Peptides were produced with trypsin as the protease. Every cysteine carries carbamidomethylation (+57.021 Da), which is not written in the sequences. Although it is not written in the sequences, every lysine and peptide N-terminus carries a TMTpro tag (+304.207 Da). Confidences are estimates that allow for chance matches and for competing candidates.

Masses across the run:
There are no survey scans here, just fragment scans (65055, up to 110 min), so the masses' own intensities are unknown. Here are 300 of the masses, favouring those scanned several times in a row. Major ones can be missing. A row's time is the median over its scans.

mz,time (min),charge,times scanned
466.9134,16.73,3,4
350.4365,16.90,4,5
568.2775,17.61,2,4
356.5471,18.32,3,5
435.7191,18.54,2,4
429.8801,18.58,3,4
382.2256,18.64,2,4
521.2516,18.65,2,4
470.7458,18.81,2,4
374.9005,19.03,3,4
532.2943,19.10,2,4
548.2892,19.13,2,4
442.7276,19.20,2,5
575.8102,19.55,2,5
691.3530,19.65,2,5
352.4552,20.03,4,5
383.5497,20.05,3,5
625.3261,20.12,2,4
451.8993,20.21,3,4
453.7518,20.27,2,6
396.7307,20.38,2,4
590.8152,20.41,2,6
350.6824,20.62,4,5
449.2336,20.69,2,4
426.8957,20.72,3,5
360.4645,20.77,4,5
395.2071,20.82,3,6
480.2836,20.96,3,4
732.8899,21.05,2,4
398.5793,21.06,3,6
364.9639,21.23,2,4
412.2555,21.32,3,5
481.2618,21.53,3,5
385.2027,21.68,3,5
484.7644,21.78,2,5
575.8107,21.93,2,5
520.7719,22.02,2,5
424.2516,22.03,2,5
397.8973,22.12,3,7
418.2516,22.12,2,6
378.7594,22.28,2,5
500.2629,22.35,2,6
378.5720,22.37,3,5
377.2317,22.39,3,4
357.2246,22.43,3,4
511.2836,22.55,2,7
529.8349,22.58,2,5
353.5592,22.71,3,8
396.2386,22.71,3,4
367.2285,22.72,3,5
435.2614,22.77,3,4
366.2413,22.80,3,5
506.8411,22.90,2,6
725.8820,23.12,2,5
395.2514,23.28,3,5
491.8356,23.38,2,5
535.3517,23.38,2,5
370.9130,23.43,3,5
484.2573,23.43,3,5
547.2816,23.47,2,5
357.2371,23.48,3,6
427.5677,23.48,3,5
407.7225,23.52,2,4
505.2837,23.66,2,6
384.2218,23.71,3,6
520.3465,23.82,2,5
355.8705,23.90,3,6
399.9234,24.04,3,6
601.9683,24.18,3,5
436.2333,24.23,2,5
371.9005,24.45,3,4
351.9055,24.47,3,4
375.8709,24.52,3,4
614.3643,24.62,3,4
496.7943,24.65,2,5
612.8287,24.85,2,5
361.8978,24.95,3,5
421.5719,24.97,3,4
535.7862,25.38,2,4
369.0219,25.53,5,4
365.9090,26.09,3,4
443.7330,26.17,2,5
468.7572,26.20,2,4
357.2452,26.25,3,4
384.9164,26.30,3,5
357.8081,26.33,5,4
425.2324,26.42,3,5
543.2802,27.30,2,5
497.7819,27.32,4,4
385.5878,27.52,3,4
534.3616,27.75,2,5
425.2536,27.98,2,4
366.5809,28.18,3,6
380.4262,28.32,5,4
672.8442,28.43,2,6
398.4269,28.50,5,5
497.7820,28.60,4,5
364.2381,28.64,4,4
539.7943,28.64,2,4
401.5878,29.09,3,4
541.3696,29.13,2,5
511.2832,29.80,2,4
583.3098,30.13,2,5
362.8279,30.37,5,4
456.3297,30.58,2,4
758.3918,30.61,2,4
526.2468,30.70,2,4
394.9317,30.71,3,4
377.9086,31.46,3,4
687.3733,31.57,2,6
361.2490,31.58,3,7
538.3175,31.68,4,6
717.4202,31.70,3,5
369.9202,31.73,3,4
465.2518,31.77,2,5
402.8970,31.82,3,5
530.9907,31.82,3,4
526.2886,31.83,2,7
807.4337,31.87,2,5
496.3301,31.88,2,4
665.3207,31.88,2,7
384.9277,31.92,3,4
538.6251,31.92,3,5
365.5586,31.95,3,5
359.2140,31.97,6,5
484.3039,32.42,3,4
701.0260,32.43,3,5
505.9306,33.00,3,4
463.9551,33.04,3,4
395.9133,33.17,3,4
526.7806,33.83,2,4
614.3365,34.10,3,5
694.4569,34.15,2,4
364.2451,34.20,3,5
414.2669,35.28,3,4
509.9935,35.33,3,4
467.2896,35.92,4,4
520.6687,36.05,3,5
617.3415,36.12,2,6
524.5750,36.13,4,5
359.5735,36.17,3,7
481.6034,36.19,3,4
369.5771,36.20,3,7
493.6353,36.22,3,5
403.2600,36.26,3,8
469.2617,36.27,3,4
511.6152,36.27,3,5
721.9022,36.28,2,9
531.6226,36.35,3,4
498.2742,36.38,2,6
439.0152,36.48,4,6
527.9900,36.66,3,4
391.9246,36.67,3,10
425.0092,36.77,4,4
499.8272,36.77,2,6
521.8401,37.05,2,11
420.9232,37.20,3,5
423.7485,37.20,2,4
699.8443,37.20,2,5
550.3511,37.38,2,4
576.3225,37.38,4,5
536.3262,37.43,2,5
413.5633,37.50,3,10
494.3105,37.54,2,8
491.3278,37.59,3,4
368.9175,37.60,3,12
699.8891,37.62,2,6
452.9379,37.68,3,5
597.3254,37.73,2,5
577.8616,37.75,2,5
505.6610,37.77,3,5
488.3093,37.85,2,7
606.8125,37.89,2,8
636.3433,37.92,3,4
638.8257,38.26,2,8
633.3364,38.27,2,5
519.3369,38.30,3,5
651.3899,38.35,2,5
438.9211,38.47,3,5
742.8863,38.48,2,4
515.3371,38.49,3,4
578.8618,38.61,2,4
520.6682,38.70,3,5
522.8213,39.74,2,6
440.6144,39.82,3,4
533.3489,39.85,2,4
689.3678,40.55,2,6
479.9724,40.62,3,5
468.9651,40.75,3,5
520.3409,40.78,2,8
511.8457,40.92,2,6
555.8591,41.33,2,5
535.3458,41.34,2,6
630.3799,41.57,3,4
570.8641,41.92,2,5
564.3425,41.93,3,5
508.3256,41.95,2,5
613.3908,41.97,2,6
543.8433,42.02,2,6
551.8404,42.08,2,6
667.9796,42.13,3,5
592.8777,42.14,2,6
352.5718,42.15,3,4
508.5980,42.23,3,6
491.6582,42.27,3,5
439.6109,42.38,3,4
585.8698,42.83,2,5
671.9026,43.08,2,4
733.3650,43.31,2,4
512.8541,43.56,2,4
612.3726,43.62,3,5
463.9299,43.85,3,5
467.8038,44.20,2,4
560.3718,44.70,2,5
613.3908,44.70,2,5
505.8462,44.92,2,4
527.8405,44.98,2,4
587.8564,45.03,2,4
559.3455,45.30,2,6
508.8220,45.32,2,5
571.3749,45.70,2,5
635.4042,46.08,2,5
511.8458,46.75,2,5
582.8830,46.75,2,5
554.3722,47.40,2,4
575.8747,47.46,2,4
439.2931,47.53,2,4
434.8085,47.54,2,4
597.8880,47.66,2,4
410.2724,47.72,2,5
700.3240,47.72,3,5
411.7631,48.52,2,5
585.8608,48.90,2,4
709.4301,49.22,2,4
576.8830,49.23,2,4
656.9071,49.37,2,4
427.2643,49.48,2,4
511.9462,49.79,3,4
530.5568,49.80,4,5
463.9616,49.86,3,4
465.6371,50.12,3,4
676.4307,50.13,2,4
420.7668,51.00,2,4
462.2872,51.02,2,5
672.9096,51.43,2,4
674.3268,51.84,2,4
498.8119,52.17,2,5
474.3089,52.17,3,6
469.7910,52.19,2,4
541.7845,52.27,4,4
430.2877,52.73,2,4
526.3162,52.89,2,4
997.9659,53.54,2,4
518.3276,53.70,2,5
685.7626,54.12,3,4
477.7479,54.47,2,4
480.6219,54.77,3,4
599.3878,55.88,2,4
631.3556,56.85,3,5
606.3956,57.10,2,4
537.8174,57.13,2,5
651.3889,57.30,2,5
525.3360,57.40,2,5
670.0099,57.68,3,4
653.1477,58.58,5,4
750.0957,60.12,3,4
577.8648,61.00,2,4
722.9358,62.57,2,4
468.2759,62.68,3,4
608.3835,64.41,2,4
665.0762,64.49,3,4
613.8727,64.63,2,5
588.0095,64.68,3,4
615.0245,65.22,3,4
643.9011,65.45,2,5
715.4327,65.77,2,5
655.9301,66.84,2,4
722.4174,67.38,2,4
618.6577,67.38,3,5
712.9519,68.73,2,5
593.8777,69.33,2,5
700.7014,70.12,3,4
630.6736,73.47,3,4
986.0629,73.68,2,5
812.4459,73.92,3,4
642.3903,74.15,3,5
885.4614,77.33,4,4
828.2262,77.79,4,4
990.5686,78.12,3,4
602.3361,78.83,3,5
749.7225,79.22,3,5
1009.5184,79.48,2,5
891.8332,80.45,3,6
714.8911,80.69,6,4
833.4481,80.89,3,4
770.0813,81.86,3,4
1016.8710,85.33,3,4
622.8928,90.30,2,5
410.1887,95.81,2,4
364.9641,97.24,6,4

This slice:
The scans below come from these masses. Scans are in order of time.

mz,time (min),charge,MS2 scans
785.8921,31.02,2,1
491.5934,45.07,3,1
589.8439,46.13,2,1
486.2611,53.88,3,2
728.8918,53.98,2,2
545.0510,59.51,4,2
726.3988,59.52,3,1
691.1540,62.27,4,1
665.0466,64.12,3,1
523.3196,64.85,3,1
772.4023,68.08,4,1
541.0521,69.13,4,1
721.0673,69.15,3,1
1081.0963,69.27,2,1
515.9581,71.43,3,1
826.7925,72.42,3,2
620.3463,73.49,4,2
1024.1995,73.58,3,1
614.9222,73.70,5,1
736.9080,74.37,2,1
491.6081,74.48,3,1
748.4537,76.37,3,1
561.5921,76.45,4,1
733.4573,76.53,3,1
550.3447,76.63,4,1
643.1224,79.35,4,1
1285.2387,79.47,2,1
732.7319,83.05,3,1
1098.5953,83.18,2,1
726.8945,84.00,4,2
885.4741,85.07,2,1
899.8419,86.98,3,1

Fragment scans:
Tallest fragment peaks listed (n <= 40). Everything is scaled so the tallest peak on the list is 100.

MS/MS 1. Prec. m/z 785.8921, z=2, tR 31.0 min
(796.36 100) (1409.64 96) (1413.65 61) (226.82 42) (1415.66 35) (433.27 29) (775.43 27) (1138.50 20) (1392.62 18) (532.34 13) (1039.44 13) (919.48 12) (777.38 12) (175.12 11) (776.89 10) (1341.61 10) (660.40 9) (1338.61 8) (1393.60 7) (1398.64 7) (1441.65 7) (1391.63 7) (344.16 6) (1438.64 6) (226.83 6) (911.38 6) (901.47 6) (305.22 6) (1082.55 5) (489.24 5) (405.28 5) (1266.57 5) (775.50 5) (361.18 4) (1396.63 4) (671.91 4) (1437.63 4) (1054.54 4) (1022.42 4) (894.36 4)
Fragment annotation: 175.12: y1 | 305.22: intact tag | 344.16: y3-NH3 | 361.18: y3 | 405.28: a1 | 433.27: b1 | 489.24: y4 | 532.34: b2 | 660.40: b3 | 775.43: b4 | 776.89: parent-H2O²⁺ | 777.38: parent-NH3²⁺ | 796.36: y7 | 894.36: y8-NH3 | 901.47: b6-H2O | 911.38: y8 | 919.48: b6 | 1022.42: y9-NH3 | 1039.44: y9 | 1054.54: a7 | 1082.55: b7 | 1138.50: y10
Leading candidate: QVQDGSYQGER (near certain, 99%)

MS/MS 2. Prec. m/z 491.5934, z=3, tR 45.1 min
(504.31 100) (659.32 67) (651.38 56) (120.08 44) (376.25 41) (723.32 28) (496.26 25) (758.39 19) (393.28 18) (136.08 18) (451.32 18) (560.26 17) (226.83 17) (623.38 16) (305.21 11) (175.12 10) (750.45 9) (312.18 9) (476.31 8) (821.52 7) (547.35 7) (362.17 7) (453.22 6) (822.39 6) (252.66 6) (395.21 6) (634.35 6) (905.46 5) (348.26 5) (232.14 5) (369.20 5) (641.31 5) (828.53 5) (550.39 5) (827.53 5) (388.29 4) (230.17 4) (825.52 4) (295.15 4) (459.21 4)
Fragment annotation: 120.08: Imm-F | 136.08: Imm-Y | 175.12: y1 | 295.15: y2-NH3 | 305.21: intact tag | 312.18: y2 | 348.26: a1 | 362.17: y5²⁺ | 376.25: b1 | 395.21: y3-CH4SO | 459.21: y3 | 476.31: a2 | 496.26: y4-CH4SO | 504.31: b2 | 560.26: y4 | 623.38: a3 | 634.35: b3-NH3 | 641.31: b8-NH3²⁺ | 651.38: b3 | 659.32: y5-CH4SO | 723.32: y5 | 750.45: b4 | 758.39: y6-CH4SO | 822.39: y6 | 905.46: y7-CH4SO
Leading candidate: AQFVYTM(+15.99)HR (near certain, 99%)

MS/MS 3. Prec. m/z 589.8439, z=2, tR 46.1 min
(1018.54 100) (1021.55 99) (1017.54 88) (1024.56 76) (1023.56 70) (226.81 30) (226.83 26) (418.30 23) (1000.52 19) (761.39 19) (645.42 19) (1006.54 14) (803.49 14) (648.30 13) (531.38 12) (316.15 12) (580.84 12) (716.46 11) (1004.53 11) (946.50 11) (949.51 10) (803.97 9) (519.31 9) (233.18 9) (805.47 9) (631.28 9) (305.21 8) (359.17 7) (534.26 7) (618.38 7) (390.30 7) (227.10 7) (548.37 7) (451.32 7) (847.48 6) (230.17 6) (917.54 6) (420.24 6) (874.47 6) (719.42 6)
Fragment annotation: 305.21: intact tag | 359.17: y3-NH3 | 390.30: a1 | 418.30: b1 | 531.38: b2 | 534.26: y5 | 580.84: parent-H2O²⁺ | 631.28: y6-NH3 | 645.42: b3 | 648.30: y6 | 716.46: b4 | 761.39: y7 | 803.49: b5 | 917.54: b6
Leading candidate: LLNASNSR (near certain, 99%)

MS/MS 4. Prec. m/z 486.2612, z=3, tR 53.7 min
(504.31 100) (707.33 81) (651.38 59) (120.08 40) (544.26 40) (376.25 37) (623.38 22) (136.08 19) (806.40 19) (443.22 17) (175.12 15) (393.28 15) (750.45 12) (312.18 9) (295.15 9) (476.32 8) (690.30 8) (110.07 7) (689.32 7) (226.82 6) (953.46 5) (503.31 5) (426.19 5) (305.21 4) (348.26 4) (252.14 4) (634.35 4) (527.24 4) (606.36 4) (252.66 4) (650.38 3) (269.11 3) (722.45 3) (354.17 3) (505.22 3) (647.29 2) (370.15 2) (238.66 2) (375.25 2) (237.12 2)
Compared with scan 2, this peptide measures about 16.00 Da lighter. The peaks in common include that scan's b1, b2, b3, b4, y1 and y2. Moved by the same mass, divided by the ion's charge: scan 2's y3 to 443.22, y4 to 544.26, y5 to 707.33, y5²⁺ to 354.17, y6 to 806.40.
Fragment annotation: 110.07: Imm-H | 120.08: Imm-F | 136.08: Imm-Y | 175.12: y1 | 269.11: internal-MH | 295.15: y2-NH3 | 305.21: intact tag | 312.18: y2 | 348.26: a1 | 354.17: y5²⁺ | 370.15: internal-TMH | 376.25: b1 | 426.19: y3-NH3 | 443.22: y3 | 476.32: a2 | 504.31: b2 | 527.24: y4-NH3 | 544.26: y4 | 623.38: a3 | 634.35: b3-NH3 | 651.38: b3 | 689.32: y5-H2O | 690.30: y5-NH3 | 707.33: y5 | 722.45: a4 | 750.45: b4 | 806.40: y6 | 953.46: y7
Leading candidate: AQFVYTMHR (near certain, 99%)

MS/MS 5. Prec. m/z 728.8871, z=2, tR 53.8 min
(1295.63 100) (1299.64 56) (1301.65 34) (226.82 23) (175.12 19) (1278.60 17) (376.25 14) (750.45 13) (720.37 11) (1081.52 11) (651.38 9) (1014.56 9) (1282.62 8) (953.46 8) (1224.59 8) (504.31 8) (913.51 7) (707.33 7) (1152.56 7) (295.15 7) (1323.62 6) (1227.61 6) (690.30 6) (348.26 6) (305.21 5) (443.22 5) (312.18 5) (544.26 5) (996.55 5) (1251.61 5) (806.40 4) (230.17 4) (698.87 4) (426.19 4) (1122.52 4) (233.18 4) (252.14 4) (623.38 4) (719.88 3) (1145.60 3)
Same neutral mass as scan 4, in a different charge state and at about the same time. Shared peaks include scan 4's b4, y1, y2, y3, y4, y5, y6 and y7.
Fragment annotation: 175.12: y1 | 295.15: y2-NH3 | 305.21: intact tag | 312.18: y2 | 348.26: a1 | 376.25: b1 | 426.19: y3-NH3 | 443.22: y3 | 504.31: b2 | 544.26: y4 | 623.38: a3 | 651.38: b3 | 690.30: y5-NH3 | 707.33: y5 | 719.88: parent-H2O²⁺ | 720.37: parent-NH3²⁺ | 750.45: b4 | 806.40: y6 | 913.51: b5 | 953.46: y7 | 996.55: b6-H2O | 1014.56: b6 | 1081.52: y8 | 1145.60: b7
Leading candidate: AQFVYTMHR (near certain, 99%)

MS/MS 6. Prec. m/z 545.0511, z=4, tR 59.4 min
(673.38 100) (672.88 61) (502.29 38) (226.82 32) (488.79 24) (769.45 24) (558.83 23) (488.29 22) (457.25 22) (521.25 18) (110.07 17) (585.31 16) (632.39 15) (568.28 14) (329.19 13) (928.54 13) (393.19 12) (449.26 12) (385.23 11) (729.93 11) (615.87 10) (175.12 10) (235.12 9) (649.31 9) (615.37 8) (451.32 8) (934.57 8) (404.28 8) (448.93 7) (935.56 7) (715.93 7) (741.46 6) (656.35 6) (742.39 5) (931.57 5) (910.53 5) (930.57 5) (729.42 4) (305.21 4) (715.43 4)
Fragment annotation: 110.07: Imm-H | 175.12: y1 | 235.12: internal-HP | 305.21: intact tag | 329.19: y3-CH4SO | 385.23: b4²⁺ | 393.19: y3 | 404.28: b1 | 448.93: b9³⁺ | 449.26: b9³⁺ isotope | 457.25: y4-CH4SO | 502.29: b6²⁺ | 521.25: y4 | 558.83: b7²⁺ | 585.31: y5-CH4SO | 615.37: b8²⁺ | 615.87: b8²⁺ isotope | 632.39: b3 | 649.31: y5 | 656.35: y11²⁺ | 672.88: b9²⁺ | 673.38: b9²⁺ isotope | 729.42: b10²⁺ | 741.46: a4 | 769.45: b4
Leading candidate: VVEHPHILDIAQQAM(+15.99)R (near certain, 99%)

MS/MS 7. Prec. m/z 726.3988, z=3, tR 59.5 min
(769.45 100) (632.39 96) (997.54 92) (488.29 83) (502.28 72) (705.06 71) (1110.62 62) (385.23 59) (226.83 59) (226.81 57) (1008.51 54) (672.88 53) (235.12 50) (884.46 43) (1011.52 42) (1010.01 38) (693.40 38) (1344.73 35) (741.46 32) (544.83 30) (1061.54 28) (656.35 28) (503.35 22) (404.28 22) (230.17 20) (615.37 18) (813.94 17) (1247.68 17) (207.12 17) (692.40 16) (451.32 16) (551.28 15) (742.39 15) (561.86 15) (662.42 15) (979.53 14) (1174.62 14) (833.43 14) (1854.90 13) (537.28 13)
The same neutral mass as scan 6, in a different charge state and at about the same time. Recurring here: that scan's b1, b3, b4, b4²⁺, b6²⁺, b8²⁺, b9²⁺ and y11²⁺.
Fragment annotation: 385.23: b4²⁺ | 404.28: b1 | 502.28: b6²⁺ | 503.35: b2 | 615.37: b8²⁺ | 632.39: b3 | 656.35: y11²⁺ | 672.88: b9²⁺ | 705.06: parent-CH4SO³⁺ | 741.46: a4 | 769.45: b4 | 833.43: y7 | 884.46: y8-CH4SO | 997.54: y9-CH4SO | 1061.54: y9 | 1110.62: y10-CH4SO | 1174.62: y10 | 1247.68: y11-CH4SO | 1344.73: y12-CH4SO
Leading candidate: VVEHPHILDIAQQAM(+15.99)R (near certain, 99%)

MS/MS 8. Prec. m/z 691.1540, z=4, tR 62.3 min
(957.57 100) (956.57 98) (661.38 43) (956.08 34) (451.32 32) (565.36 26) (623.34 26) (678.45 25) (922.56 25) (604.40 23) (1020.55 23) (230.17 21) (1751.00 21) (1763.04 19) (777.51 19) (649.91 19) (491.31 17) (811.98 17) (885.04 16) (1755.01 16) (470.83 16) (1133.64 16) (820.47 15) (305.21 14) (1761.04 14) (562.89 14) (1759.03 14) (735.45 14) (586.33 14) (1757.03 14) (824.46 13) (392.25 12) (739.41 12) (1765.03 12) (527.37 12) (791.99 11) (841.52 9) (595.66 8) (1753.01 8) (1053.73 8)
Fragment annotation: 305.21: intact tag | 451.32: y1 | 565.36: y2 | 595.66: b14³⁺ | 661.38: b4 | 678.45: y3 | 739.41: b11²⁺ | 777.51: y4 | 824.46: b13²⁺
Leading candidate: LGADPTRPDIHLGHTVVINK (likely, 70%); or LGADPTRPDIHIGHTVVLNK (long shot, 20%)
I/L variants: identical fragment masses.
Likely interfering peptide: SVLSEEALGKK, 3+, precursor 691.76. Ions: 491.31: b2 | 604.40: b3 | 820.47: b5 | 1020.55: b7 | 1053.73: y4 | 1133.64: b8

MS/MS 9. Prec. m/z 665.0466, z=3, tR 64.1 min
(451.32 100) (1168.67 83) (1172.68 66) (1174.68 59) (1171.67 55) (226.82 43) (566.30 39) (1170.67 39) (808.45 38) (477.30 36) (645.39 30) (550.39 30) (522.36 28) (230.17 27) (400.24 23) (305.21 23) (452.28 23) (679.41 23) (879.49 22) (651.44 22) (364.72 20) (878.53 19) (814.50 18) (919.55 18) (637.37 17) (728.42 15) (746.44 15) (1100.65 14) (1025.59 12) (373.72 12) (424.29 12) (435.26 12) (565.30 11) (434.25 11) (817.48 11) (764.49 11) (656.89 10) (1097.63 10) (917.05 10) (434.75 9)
Fragment annotation: 305.21: intact tag | 451.32: y1 | 477.30: b2 | 550.39: y2 | 645.39: b4 | 651.44: y3 | 728.42: b5-H2O | 746.44: b5 | 814.50: y4 | 817.48: b6
Leading candidate: ATPATASQFYTVK (near certain, 99%)

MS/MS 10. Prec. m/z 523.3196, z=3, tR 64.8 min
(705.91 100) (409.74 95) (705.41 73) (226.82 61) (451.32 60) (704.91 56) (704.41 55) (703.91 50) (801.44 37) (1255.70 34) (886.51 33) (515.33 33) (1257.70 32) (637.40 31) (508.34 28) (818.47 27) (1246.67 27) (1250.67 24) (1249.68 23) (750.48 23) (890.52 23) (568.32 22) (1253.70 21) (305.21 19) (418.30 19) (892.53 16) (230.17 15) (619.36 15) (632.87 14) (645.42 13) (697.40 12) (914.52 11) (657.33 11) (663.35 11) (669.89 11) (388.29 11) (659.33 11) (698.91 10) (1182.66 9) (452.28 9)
Fragment annotation: 305.21: intact tag | 409.74: b4²⁺ | 418.30: b1 | 451.32: y1 | 637.40: y2 | 750.48: y3 | 801.44: b4-NH3 | 818.47: b4 | 914.52: b5-NH3
Leading candidate: LREDLWK (near certain, 98%)

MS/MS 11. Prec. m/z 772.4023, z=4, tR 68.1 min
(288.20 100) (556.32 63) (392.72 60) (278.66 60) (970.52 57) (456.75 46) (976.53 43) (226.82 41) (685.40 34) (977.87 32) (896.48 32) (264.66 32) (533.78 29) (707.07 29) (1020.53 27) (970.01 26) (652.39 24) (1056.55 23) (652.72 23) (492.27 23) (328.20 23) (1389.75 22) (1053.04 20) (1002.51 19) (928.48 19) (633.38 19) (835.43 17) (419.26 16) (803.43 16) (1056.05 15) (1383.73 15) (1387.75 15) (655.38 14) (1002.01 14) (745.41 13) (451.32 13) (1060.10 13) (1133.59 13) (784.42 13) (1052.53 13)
Fragment annotation: 278.66: b3²⁺ | 328.20: b4²⁺ | 392.72: b5²⁺ | 419.26: b2 | 456.75: b6²⁺ | 492.27: b7²⁺ | 533.78: b8-H2O²⁺ | 556.32: b3 | 655.38: b4 | 685.40: y7 | 784.42: b5 | 803.43: y16-CH4SO²⁺ | 835.43: y16²⁺ | 896.48: y17-CH4SO²⁺ | 928.48: y17²⁺ | 970.01: y18-CH4SO²⁺ | 1002.01: y18²⁺ | 1002.51: y18²⁺ isotope | 1020.53: y19-CH4SO²⁺ | 1052.53: y19²⁺ | 1053.04: y19²⁺ isotope
Leading candidate: GGHVEQATFWTGLRPM(+15.99)TPDGTPVVGR (very likely, 90%)

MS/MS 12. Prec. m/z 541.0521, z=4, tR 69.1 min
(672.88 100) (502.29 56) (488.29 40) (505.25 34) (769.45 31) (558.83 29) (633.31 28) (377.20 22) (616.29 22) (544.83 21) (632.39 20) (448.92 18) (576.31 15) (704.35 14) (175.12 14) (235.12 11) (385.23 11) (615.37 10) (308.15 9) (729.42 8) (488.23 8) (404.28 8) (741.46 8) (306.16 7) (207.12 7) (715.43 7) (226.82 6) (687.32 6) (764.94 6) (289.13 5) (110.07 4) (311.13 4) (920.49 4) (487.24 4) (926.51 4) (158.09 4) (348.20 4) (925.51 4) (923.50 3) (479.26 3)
Relative to scan 7, this peptide measures about 16.00 Da lighter. Shared peaks include that scan's b1, b3, b4, b4²⁺, b6²⁺, b8²⁺ and b9²⁺.
Fragment annotation: 110.07: Imm-H | 158.09: y1-NH3 | 175.12: y1 | 207.12: internal-HP-CO | 235.12: internal-HP | 289.13: y2-NH3 | 306.16: y2 | 348.20: internal-PHI | 377.20: y3 | 385.23: b4²⁺ | 404.28: b1 | 448.92: b9³⁺ | 479.26: internal-HILD | 487.24: y4-H2O | 488.23: y4-NH3 | 502.29: b6²⁺ | 505.25: y4 | 558.83: b7²⁺ | 576.31: internal-PHILD | 615.37: b8²⁺ | 616.29: y5-NH3 | 632.39: b3 | 633.31: y5 | 672.88: b9²⁺ | 687.32: y6-NH3 | 704.35: y6 | 729.42: b10²⁺ | 741.46: a4 | 764.94: b11²⁺ | 769.45: b4
Leading candidate: VVEHPHILDIAQQAMR (near certain, 99%)

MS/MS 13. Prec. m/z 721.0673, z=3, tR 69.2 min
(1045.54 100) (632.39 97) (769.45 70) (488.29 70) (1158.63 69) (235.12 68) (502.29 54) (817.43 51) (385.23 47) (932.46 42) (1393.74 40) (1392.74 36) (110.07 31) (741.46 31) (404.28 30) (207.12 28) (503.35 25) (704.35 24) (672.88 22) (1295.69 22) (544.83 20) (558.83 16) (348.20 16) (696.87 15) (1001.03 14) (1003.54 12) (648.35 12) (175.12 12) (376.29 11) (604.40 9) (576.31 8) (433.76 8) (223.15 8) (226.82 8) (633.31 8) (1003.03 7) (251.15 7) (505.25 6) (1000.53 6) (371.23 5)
Same neutral mass as scan 12, at another charge and at about the same time. The peaks in common include that scan's b4²⁺, b6²⁺, b7²⁺, b9²⁺, y1, y4, y5 and y6.
Fragment annotation: 110.07: Imm-H | 175.12: y1 | 207.12: internal-HP-CO | 223.15: internal-HI-CO | 235.12: internal-HP | 251.15: internal-HI | 348.20: internal-PHI | 376.29: a1 | 385.23: b4²⁺ | 404.28: b1 | 433.76: b5²⁺ | 502.29: b6²⁺ | 503.35: b2 | 505.25: y4 | 558.83: b7²⁺ | 576.31: internal-PHILD | 604.40: a3 | 632.39: b3 | 633.31: y5 | 648.35: y11²⁺ | 672.88: b9²⁺ | 696.87: y12²⁺ | 704.35: y6 | 741.46: a4 | 769.45: b4 | 817.43: y7 | 932.46: y8 | 1045.54: y9 | 1158.63: y10 | 1295.69: y11 | 1392.74: y12 | 1393.74: y12 isotope
Leading candidate: VVEHPHILDIAQQAMR (near certain, 99%)

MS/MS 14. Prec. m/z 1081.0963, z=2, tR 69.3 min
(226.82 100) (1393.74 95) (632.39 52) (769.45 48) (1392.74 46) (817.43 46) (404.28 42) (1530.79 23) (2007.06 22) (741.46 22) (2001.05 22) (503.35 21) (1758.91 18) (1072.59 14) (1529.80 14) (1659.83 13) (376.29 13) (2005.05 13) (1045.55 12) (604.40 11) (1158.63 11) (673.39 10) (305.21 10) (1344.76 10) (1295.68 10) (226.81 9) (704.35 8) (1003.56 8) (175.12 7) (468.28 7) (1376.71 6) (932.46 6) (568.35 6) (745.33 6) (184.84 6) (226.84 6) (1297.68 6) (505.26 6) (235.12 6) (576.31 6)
The same neutral mass as scan 12, at another charge and at about the same time. The peaks in common include that scan's b1, b3, b4, y1, y4 and y6.
Fragment annotation: 175.12: y1 | 235.12: internal-HP | 305.21: intact tag | 376.29: a1 | 404.28: b1 | 503.35: b2 | 505.26: y4 | 576.31: internal-PHILD | 604.40: a3 | 632.39: b3 | 704.35: y6 | 741.46: a4 | 769.45: b4 | 817.43: y7 | 932.46: y8 | 1003.56: b6 | 1045.55: y9 | 1072.59: parent-NH3²⁺ | 1158.63: y10 | 1295.68: y11 | 1344.76: b9 | 1392.74: y12 | 1529.80: y13 | 1530.79: y13 isotope
Leading candidate: VVEHPHILDIAQQAMR (near certain, 99%)

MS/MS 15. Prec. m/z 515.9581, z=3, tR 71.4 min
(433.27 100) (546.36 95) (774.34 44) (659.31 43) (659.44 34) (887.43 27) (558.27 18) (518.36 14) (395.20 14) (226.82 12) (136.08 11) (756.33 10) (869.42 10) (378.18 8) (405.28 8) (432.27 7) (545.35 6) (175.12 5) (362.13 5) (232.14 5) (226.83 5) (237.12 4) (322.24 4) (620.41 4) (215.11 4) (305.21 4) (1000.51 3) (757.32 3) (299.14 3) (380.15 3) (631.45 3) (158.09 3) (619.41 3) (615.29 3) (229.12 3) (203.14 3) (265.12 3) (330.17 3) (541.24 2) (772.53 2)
Fragment annotation: 136.08: Imm-Y | 158.09: y1-NH3 | 175.12: y1 | 215.11: y2-NH3 | 229.12: internal-LD | 232.14: y2 | 237.12: internal-TY-CO | 265.12: internal-TY | 305.21: intact tag | 330.17: internal-LDT | 362.13: internal-DTY-H2O | 378.18: y3-NH3 | 380.15: internal-DTY | 395.20: y3 | 405.28: a1 | 433.27: b1 | 518.36: a2 | 541.24: y4-NH3 | 546.36: b2 | 558.27: y4 | 631.45: a3 | 659.31: y5 | 659.44: b3 | 756.33: y6-H2O | 772.53: b4 | 774.34: y6 | 869.42: y7-H2O | 887.43: y7 | 1000.51: y8
Leading candidate: QILLDTYYGR (near certain, 99%)

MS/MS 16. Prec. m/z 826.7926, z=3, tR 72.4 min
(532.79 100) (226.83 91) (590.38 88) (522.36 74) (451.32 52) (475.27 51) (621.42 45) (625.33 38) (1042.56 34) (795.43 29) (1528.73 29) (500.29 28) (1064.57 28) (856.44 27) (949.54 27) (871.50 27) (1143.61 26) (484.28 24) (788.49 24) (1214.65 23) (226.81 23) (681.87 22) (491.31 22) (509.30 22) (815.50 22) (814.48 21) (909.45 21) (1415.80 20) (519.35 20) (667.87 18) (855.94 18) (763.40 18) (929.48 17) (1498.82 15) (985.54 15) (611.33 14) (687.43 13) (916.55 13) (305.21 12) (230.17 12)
Fragment annotation: 305.21: intact tag | 451.32: y1 | 475.27: b5²⁺ | 522.36: y2 | 532.79: b6²⁺ | 621.42: y3 | 625.33: b8²⁺ | 681.87: b9²⁺ | 763.40: b10²⁺ | 855.94: b12²⁺ | 856.44: b12²⁺ isotope | 929.48: b13²⁺ | 949.54: b5 | 1064.57: b6
Leading candidate: RYPLDN(+0.98)GQLYQGFVAK (near certain, 99%)

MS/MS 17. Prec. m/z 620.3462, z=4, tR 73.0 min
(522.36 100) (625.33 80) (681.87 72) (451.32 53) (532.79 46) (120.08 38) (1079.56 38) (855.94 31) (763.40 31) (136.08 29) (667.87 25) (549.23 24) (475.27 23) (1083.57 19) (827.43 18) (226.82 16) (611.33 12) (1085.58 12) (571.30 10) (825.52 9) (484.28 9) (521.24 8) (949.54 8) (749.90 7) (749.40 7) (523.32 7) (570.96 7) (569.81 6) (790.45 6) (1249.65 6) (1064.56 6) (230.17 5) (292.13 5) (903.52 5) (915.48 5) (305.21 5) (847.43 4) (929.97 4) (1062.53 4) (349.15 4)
Same neutral mass as scan 16, at another charge. Shared peaks include scan 16's b6, b6²⁺, b8²⁺, b9²⁺, b10²⁺, b12²⁺, y1 and y2.
Fragment annotation: 120.08: Imm-F | 136.08: Imm-Y | 292.13: internal-YQ | 305.21: intact tag | 349.15: internal-YQG | 451.32: y1 | 475.27: b5²⁺ | 522.36: y2 | 532.79: b6²⁺ | 625.33: b8²⁺ | 681.87: b9²⁺ | 763.40: b10²⁺ | 825.52: y5 | 827.43: b11²⁺ | 847.43: b12-NH3²⁺ | 855.94: b12²⁺ | 949.54: b5 | 1064.56: b6 | 1249.65: b8
Leading candidate: RYPLDN(+0.98)GQLYQGFVAK (near certain, 99%)

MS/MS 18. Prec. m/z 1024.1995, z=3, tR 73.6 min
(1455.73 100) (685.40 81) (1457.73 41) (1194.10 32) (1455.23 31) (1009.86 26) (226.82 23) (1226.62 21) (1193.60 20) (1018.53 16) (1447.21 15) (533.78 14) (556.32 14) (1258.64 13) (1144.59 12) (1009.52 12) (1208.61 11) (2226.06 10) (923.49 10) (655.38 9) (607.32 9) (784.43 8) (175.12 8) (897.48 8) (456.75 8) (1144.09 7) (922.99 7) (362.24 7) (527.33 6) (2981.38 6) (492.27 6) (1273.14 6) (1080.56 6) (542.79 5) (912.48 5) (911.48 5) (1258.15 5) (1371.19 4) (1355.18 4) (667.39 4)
Against scan 11, the neutral mass is about 16.00 Da lighter. Shared peaks include that scan's b3, b4, b5, b6²⁺, b7²⁺ and y7.
Fragment annotation: 175.12: y1 | 362.24: b1 | 456.75: b6²⁺ | 492.27: b7²⁺ | 527.33: y5 | 533.78: b8-H2O²⁺ | 542.79: b8²⁺ | 556.32: b3 | 607.32: b9-H2O²⁺ | 655.38: b4 | 667.39: y7-H2O | 685.40: y7 | 784.43: b5 | 897.48: y9 | 911.48: y17-H2O²⁺ | 912.48: b6 | 922.99: b14²⁺ | 923.49: b14²⁺ isotope | 1018.53: parent-NH3³⁺ | 1144.09: y21²⁺ | 1144.59: y21²⁺ isotope | 1193.60: b19²⁺ | 1194.10: b19²⁺ isotope | 1208.61: y22²⁺ | 1226.62: y12 | 1258.15: y23²⁺ | 1258.64: y23²⁺ isotope | 1355.18: y25²⁺
Leading candidate: GGHVEQATFWTGLRPMTPDGTPVVGR (very likely, 90%)

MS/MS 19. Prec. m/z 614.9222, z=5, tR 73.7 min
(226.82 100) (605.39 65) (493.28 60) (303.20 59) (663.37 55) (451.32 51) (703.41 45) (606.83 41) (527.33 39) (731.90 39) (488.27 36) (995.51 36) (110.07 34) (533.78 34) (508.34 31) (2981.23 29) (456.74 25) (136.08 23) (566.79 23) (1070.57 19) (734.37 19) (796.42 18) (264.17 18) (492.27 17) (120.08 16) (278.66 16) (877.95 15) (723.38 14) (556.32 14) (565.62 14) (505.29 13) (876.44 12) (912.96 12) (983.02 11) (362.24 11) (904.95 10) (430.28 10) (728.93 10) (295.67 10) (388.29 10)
The same neutral mass as scan 18, in a different charge state and at about the same time. Shared peaks include scan 18's b1, b3, b6²⁺, b7²⁺ and y5.
Fragment annotation: 110.07: Imm-H | 120.08: Imm-F | 264.17: y5²⁺ | 278.66: b3²⁺ | 362.24: b1 | 430.28: y4 | 456.74: b6²⁺ | 492.27: b7²⁺ | 527.33: y5 | 533.78: b8-H2O²⁺ | 556.32: b3
Leading candidate: GGHVEQATFWTGLRPMTPDGTPVVGR (toss-up, 60%)

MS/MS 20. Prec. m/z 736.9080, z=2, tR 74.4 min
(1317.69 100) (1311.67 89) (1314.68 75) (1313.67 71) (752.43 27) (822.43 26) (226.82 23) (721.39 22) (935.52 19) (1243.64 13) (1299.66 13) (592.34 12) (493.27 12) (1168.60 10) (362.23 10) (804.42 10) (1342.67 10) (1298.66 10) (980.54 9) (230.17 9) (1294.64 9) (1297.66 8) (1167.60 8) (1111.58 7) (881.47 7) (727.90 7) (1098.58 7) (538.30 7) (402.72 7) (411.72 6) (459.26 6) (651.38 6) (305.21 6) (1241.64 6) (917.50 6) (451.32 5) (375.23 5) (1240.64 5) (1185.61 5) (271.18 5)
Fragment annotation: 271.18: y2-NH3 | 305.21: intact tag | 362.23: b1 | 375.23: y3 | 493.27: b2 | 538.30: y4 | 592.34: b3 | 651.38: y5 | 721.39: b4 | 727.90: parent-H2O²⁺ | 752.43: y6 | 804.42: b5-H2O | 822.43: b5 | 881.47: y7 | 917.50: b6-H2O | 935.52: b6 | 980.54: y8 | 1098.58: b7 | 1111.58: y9 | 1167.60: b8-H2O | 1168.60: b8-H2O isotope | 1185.61: b8
Leading candidate: GMVETLYSIR (near certain, 99%)

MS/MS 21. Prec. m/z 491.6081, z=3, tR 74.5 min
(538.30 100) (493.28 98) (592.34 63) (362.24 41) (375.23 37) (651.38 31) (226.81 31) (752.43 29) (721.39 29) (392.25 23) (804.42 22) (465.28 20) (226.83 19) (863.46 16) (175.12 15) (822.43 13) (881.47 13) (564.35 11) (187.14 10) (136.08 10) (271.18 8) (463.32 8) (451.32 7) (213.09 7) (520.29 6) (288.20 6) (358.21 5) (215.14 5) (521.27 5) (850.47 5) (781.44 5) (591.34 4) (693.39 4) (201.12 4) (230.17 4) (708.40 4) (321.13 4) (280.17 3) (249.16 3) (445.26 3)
The same neutral mass as scan 20, at another charge and at about the same time. The peaks in common include scan 20's b3, b4, b5, y3, y4, y5, y6 and y7.
Fragment annotation: 136.08: Imm-Y | 175.12: y1 | 187.14: internal-TL-CO | 201.12: internal-SI | 215.14: internal-TL | 271.18: y2-NH3 | 288.20: y2 | 358.21: y3-NH3 | 362.24: b1 | 375.23: y3 | 465.28: a2 | 493.28: b2 | 520.29: y4-H2O | 521.27: y4-NH3 | 538.30: y4 | 564.35: a3 | 592.34: b3 | 651.38: y5 | 693.39: a4 | 721.39: b4 | 752.43: y6 | 804.42: b5-H2O | 822.43: b5 | 863.46: y7-H2O | 881.47: y7
Leading candidate: GMVETLYSIR (near certain, 99%)

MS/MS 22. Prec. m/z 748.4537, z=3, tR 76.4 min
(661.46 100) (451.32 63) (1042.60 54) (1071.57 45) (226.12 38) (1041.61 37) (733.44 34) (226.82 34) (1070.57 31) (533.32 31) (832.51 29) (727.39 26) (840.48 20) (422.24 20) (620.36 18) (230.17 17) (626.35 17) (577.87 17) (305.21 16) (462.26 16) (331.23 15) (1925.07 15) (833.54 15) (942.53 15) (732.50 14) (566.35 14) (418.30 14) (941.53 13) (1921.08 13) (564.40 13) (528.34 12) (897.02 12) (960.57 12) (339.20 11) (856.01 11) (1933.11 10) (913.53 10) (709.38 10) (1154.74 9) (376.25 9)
Fragment annotation: 305.21: intact tag | 418.30: b1 | 451.32: y1 | 528.34: y4²⁺ | 533.32: b2 | 566.35: y2 | 577.87: y5²⁺ | 620.36: b3 | 733.44: b4 | 832.51: b5 | 856.01: y10²⁺ | 897.02: b11²⁺ | 913.53: y11²⁺ | 960.57: b6 | 1154.74: y5
Leading candidate: LDSIVQEVGKDK (near certain, 99%)
Likely interfering peptide: ASYTLTEPQLTAPLK, 3+, precursor 747.77. Ions: 564.40: y2 | 626.35: b3 | 661.46: y3 | 727.39: b4 | 732.50: y4 | 833.54: y5 | 840.48: b5 | 941.53: b6 | 1070.57: b7

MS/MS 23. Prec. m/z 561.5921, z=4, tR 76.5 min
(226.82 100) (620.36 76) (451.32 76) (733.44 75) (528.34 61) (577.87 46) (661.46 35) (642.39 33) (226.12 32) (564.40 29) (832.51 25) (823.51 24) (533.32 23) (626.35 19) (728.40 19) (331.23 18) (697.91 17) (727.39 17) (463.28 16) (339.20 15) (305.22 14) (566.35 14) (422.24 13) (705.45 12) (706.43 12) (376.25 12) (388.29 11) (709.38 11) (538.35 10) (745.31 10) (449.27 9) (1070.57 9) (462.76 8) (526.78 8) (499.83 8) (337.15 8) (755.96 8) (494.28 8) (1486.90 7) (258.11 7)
Same neutral mass as scan 22, in a different charge state and at about the same time. Recurring here: that scan's b2, b3, b4, b5, y1, y2, y4²⁺ and y5²⁺.
Fragment annotation: 258.11: internal-QE | 305.22: intact tag | 451.32: y1 | 499.83: y3²⁺ | 528.34: y4²⁺ | 533.32: b2 | 566.35: y2 | 577.87: y5²⁺ | 620.36: b3 | 642.39: y6²⁺ | 697.91: y7-NH3²⁺ | 705.45: a4 | 706.43: y7²⁺ | 733.44: b4 | 755.96: y8²⁺ | 832.51: b5
Leading candidate: LDSIVQEVGKDK (near certain, 99%)

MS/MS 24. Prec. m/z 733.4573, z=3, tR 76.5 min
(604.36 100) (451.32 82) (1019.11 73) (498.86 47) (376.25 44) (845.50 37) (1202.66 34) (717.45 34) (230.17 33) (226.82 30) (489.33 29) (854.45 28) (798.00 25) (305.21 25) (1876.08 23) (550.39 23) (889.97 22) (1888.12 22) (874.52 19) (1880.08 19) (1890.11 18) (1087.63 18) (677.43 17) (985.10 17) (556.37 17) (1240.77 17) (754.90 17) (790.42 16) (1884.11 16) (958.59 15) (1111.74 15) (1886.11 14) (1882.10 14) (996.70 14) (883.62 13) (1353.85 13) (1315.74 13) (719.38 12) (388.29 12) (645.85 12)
Fragment annotation: 305.21: intact tag | 376.25: b1 | 451.32: y1 | 489.33: b2 | 498.86: y3²⁺ | 556.37: y4²⁺ | 604.36: b3 | 677.43: y6²⁺ | 717.45: b4 | 798.00: y8²⁺ | 845.50: b5 | 874.52: b10²⁺ | 883.62: y2 | 958.59: b6 | 996.70: y3 | 1087.63: b7 | 1111.74: y4 | 1202.66: b8 | 1240.77: y5 | 1315.74: b9 | 1353.85: y6
Leading candidate: AIDIQLEDLKK (near certain, 99%)

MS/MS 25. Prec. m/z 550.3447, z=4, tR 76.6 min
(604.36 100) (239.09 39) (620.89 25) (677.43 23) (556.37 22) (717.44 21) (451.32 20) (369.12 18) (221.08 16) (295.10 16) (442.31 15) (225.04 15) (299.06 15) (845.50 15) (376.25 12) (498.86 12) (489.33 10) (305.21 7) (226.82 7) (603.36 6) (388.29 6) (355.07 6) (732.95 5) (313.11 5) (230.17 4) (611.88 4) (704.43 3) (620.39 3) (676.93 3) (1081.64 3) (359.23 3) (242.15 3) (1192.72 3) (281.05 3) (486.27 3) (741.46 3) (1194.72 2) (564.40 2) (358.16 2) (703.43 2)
Same neutral mass as scan 24, at another charge and at about the same time. The peaks in common include that scan's b2, b3, b4, b5, y1, y3²⁺, y4²⁺ and y6²⁺.
Fragment annotation: 242.15: internal-IQ | 305.21: intact tag | 358.16: internal-LED | 376.25: b1 | 442.31: y2²⁺ | 451.32: y1 | 489.33: b2 | 498.86: y3²⁺ | 556.37: y4²⁺ | 604.36: b3 | 611.88: y5-H2O²⁺ | 620.89: y5²⁺ | 677.43: y6²⁺ | 717.44: b4 | 732.95: y7-NH3²⁺ | 741.46: y7²⁺ | 845.50: b5
Leading candidate: AIDIQLEDLKK (near certain, 99%)

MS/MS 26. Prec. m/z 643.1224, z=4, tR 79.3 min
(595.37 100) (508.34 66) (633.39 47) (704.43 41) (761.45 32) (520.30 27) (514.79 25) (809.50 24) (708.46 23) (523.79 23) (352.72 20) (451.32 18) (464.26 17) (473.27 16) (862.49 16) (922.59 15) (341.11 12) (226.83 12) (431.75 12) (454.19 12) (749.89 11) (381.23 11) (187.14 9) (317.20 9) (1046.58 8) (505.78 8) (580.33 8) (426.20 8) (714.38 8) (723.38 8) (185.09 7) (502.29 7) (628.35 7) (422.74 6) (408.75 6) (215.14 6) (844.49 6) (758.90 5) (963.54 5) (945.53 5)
Fragment annotation: 187.14: internal-TL-CO | 215.14: internal-TL | 451.32: y1 | 502.29: b3-H2O | 508.34: y2 | 520.30: b3 | 595.37: y3 | 633.39: b4 | 704.43: b5 | 708.46: y4 | 761.45: b6 | 809.50: y5 | 844.49: b7-H2O | 862.49: b7 | 922.59: y6 | 945.53: b8-H2O | 963.54: b8 | 1046.58: b9-H2O
Leading candidate: GGTLAGTTTLNN(+0.98)GAILTLSGK (likely, 75%); or GGTLAGTTTLN(+0.98)NGAILTLSGK (long shot, 15%)

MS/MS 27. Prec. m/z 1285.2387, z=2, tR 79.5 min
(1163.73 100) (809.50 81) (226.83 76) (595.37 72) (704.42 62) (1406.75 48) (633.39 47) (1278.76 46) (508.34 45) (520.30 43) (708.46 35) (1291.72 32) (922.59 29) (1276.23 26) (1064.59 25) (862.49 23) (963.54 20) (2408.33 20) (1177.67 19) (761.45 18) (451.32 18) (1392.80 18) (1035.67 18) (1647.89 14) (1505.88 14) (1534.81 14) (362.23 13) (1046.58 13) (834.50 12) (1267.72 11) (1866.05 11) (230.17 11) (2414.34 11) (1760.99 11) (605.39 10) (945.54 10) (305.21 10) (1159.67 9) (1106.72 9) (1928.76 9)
Fragment annotation: 305.21: intact tag | 362.23: b1 | 451.32: y1 | 508.34: y2 | 520.30: b3 | 595.37: y3 | 605.39: a4 | 633.39: b4 | 704.42: b5 | 708.46: y4 | 761.45: b6 | 809.50: y5 | 834.50: a7 | 862.49: b7 | 922.59: y6 | 945.54: b8-H2O | 963.54: b8 | 1035.67: y7 | 1046.58: b9-H2O | 1064.59: b9 | 1106.72: y8 | 1159.67: b10-H2O | 1163.73: y9 | 1177.67: b10 | 1276.23: parent-H2O²⁺ | 1278.76: y10 | 1291.72: b11 | 1392.80: y11 | 1406.75: b12 | 1505.88: y12 | 1534.81: b14 | 1647.89: b15 | 1866.05: y16
Leading candidate: GGTLAGTTTLNN(+0.98)GAILTLSGK (near certain, 99%)

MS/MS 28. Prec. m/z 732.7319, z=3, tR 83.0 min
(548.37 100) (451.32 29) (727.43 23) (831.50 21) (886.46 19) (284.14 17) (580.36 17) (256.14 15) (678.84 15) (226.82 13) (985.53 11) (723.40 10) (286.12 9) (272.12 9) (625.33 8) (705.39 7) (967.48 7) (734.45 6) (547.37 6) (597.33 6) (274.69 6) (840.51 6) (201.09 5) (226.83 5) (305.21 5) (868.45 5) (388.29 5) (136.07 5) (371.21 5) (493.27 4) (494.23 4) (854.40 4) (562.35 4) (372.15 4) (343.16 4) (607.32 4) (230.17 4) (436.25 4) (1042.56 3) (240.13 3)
Fragment annotation: 136.07: Imm-Y | 305.21: intact tag | 372.15: internal-GENA | 436.25: b1 | 451.32: y1 | 562.35: y2-H2O | 580.36: y2 | 597.33: y8-H2O²⁺ | 705.39: b4-H2O | 723.40: b4 | 727.43: y3 | 840.51: y4 | 868.45: b5-H2O | 886.46: b5 | 985.53: b6 | 1042.56: b7
Leading candidate: MISSYVGENALFEK (near certain, 99%)

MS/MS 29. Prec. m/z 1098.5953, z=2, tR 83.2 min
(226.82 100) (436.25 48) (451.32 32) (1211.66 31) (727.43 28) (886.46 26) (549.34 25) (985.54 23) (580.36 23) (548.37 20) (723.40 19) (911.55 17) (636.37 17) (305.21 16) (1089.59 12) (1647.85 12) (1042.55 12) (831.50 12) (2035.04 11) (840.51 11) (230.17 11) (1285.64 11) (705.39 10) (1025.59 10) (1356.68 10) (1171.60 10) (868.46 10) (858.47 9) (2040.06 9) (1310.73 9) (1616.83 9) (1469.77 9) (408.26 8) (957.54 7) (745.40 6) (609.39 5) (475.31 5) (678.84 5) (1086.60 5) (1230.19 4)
Same neutral mass as scan 28, at another charge and at about the same time. Shared peaks include that scan's b4, b5, b6, b7, y1, y2, y3 and y4.
Fragment annotation: 305.21: intact tag | 408.26: a1 | 436.25: b1 | 451.32: y1 | 549.34: b2 | 580.36: y2 | 636.37: b3 | 705.39: b4-H2O | 723.40: b4 | 727.43: y3 | 840.51: y4 | 858.47: a5 | 868.46: b5-H2O | 886.46: b5 | 911.55: y5 | 957.54: a6 | 985.54: b6 | 1025.59: y6 | 1042.55: b7 | 1089.59: parent-H2O²⁺ | 1171.60: b8 | 1211.66: y8 | 1285.64: b9 | 1310.73: y9 | 1356.68: b10 | 1469.77: b11 | 1616.83: b12 | 1647.85: y12
Leading candidate: MISSYVGENALFEK (near certain, 99%)

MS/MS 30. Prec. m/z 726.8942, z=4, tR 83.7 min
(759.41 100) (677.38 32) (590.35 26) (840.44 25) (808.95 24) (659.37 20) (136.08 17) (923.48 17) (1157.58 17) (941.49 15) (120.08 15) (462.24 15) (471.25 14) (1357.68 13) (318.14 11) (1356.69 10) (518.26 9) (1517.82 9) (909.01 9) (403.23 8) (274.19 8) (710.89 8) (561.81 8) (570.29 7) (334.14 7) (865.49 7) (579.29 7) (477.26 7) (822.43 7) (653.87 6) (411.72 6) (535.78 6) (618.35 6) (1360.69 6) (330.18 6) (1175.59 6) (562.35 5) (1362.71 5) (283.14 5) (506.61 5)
Fragment annotation: 120.08: Imm-F | 136.08: Imm-Y | 274.19: y2 | 283.14: internal-PNA | 403.23: y3 | 477.26: b2 | 506.61: y11³⁺ | 518.26: y4 | 561.81: y7²⁺ | 562.35: a3 | 590.35: b3 | 618.35: y8²⁺ | 653.87: y9²⁺ | 659.37: b4-H2O | 677.38: b4 | 710.89: y10²⁺ | 759.41: y11²⁺ | 808.95: y12²⁺ | 822.43: b5-H2O | 840.44: b5 | 865.49: y13²⁺ | 909.01: y14²⁺ | 923.48: b6-H2O | 941.49: b6 | 1157.58: b8-H2O | 1175.59: b8 | 1517.82: y11
Leading candidate: DGISYTFSIVPNALGKDDEVR (near certain, 99%)

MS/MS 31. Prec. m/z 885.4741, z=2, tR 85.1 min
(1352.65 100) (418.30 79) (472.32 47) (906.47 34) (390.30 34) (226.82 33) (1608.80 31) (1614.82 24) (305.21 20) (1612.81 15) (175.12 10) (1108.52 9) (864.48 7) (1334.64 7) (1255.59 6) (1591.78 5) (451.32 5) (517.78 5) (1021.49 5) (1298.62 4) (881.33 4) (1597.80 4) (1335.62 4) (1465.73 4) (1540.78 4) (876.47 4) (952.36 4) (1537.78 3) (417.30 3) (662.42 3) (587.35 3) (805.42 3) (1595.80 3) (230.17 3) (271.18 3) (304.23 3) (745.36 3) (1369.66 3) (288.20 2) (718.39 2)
Fragment annotation: 175.12: y1 | 271.18: y2-NH3 | 288.20: y2 | 305.21: intact tag | 390.30: a1 | 418.30: b1 | 472.32: y4 | 587.35: y5 | 662.42: b3 | 718.39: y6 | 805.42: y7 | 864.48: b5 | 876.47: parent-H2O²⁺ | 906.47: y8 | 1021.49: y9 | 1108.52: y10 | 1255.59: y11 | 1298.62: b9 | 1334.64: y12-H2O | 1335.62: y12-NH3 | 1352.65: y12 | 1369.66: b10
Leading candidate: LPFSDTSMDAIIR (near certain, 99%)

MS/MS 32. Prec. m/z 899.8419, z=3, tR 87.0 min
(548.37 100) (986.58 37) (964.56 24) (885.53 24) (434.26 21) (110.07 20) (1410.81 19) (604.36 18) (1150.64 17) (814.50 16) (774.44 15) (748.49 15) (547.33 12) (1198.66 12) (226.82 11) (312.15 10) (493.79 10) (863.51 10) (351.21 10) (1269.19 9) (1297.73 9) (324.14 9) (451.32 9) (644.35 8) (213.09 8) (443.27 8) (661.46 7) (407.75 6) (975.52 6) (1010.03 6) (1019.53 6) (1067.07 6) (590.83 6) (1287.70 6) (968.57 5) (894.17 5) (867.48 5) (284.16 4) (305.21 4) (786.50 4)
Fragment annotation: 110.07: Imm-H | 213.09: internal-PD | 305.21: intact tag | 312.15: internal-PDV | 324.14: internal-HW | 434.26: b1 | 451.32: y1 | 547.33: b2 | 548.37: y2 | 604.36: b3 | 644.35: y8²⁺ | 661.46: y3 | 748.49: y4 | 774.44: b12²⁺ | 786.50: a5 | 814.50: b5 | 863.51: y5 | 867.48: b13²⁺ | 885.53: b6 | 894.17: parent-NH3³⁺ | 964.56: y6 | 968.57: b7-H2O | 975.52: b15²⁺ | 986.58: b7 | 1010.03: b16-H2O²⁺ | 1150.64: y7 | 1198.66: b9 | 1287.70: y8 | 1297.73: b10 | 1410.81: b11
Leading candidate: EIGPLATPDVLHWTDSLPK (near certain, 99%)

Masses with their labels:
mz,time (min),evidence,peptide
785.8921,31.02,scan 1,QVQDGSYQGER
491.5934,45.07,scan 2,AQFVYTM(+15.99)HR
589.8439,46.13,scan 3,LLNASNSR
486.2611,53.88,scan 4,AQFVYTMHR
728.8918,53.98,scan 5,AQFVYTMHR
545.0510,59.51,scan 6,VVEHPHILDIAQQAM(+15.99)R
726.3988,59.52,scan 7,VVEHPHILDIAQQAM(+15.99)R
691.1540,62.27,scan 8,LGADPTRPDIHLGHTVVINK (I or L uncertain)
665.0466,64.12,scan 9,ATPATASQFYTVK
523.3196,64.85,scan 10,LREDLWK
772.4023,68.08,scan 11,GGHVEQATFWTGLRPM(+15.99)TPDGTPVVGR
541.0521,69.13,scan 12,VVEHPHILDIAQQAMR
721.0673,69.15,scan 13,VVEHPHILDIAQQAMR
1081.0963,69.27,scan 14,VVEHPHILDIAQQAMR
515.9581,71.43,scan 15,QILLDTYYGR
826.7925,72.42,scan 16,RYPLDN(+0.98)GQLYQGFVAK
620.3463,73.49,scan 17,RYPLDN(+0.98)GQLYQGFVAK
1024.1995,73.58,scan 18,GGHVEQATFWTGLRPMTPDGTPVVGR
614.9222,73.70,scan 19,GGHVEQATFWTGLRPMTPDGTPVVGR (uncertain)
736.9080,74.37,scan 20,GMVETLYSIR
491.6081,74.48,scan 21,GMVETLYSIR
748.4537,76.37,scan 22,LDSIVQEVGKDK
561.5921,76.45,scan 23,LDSIVQEVGKDK
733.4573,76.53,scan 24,AIDIQLEDLKK
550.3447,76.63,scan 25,AIDIQLEDLKK
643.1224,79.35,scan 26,GGTLAGTTTLNN(+0.98)GAILTLSGK (uncertain)
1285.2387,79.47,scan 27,GGTLAGTTTLNN(+0.98)GAILTLSGK
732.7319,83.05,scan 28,MISSYVGENALFEK
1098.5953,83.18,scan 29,MISSYVGENALFEK
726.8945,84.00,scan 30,DGISYTFSIVPNALGKDDEVR
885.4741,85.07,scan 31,LPFSDTSMDAIIR
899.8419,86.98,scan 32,EIGPLATPDVLHWTDSLPK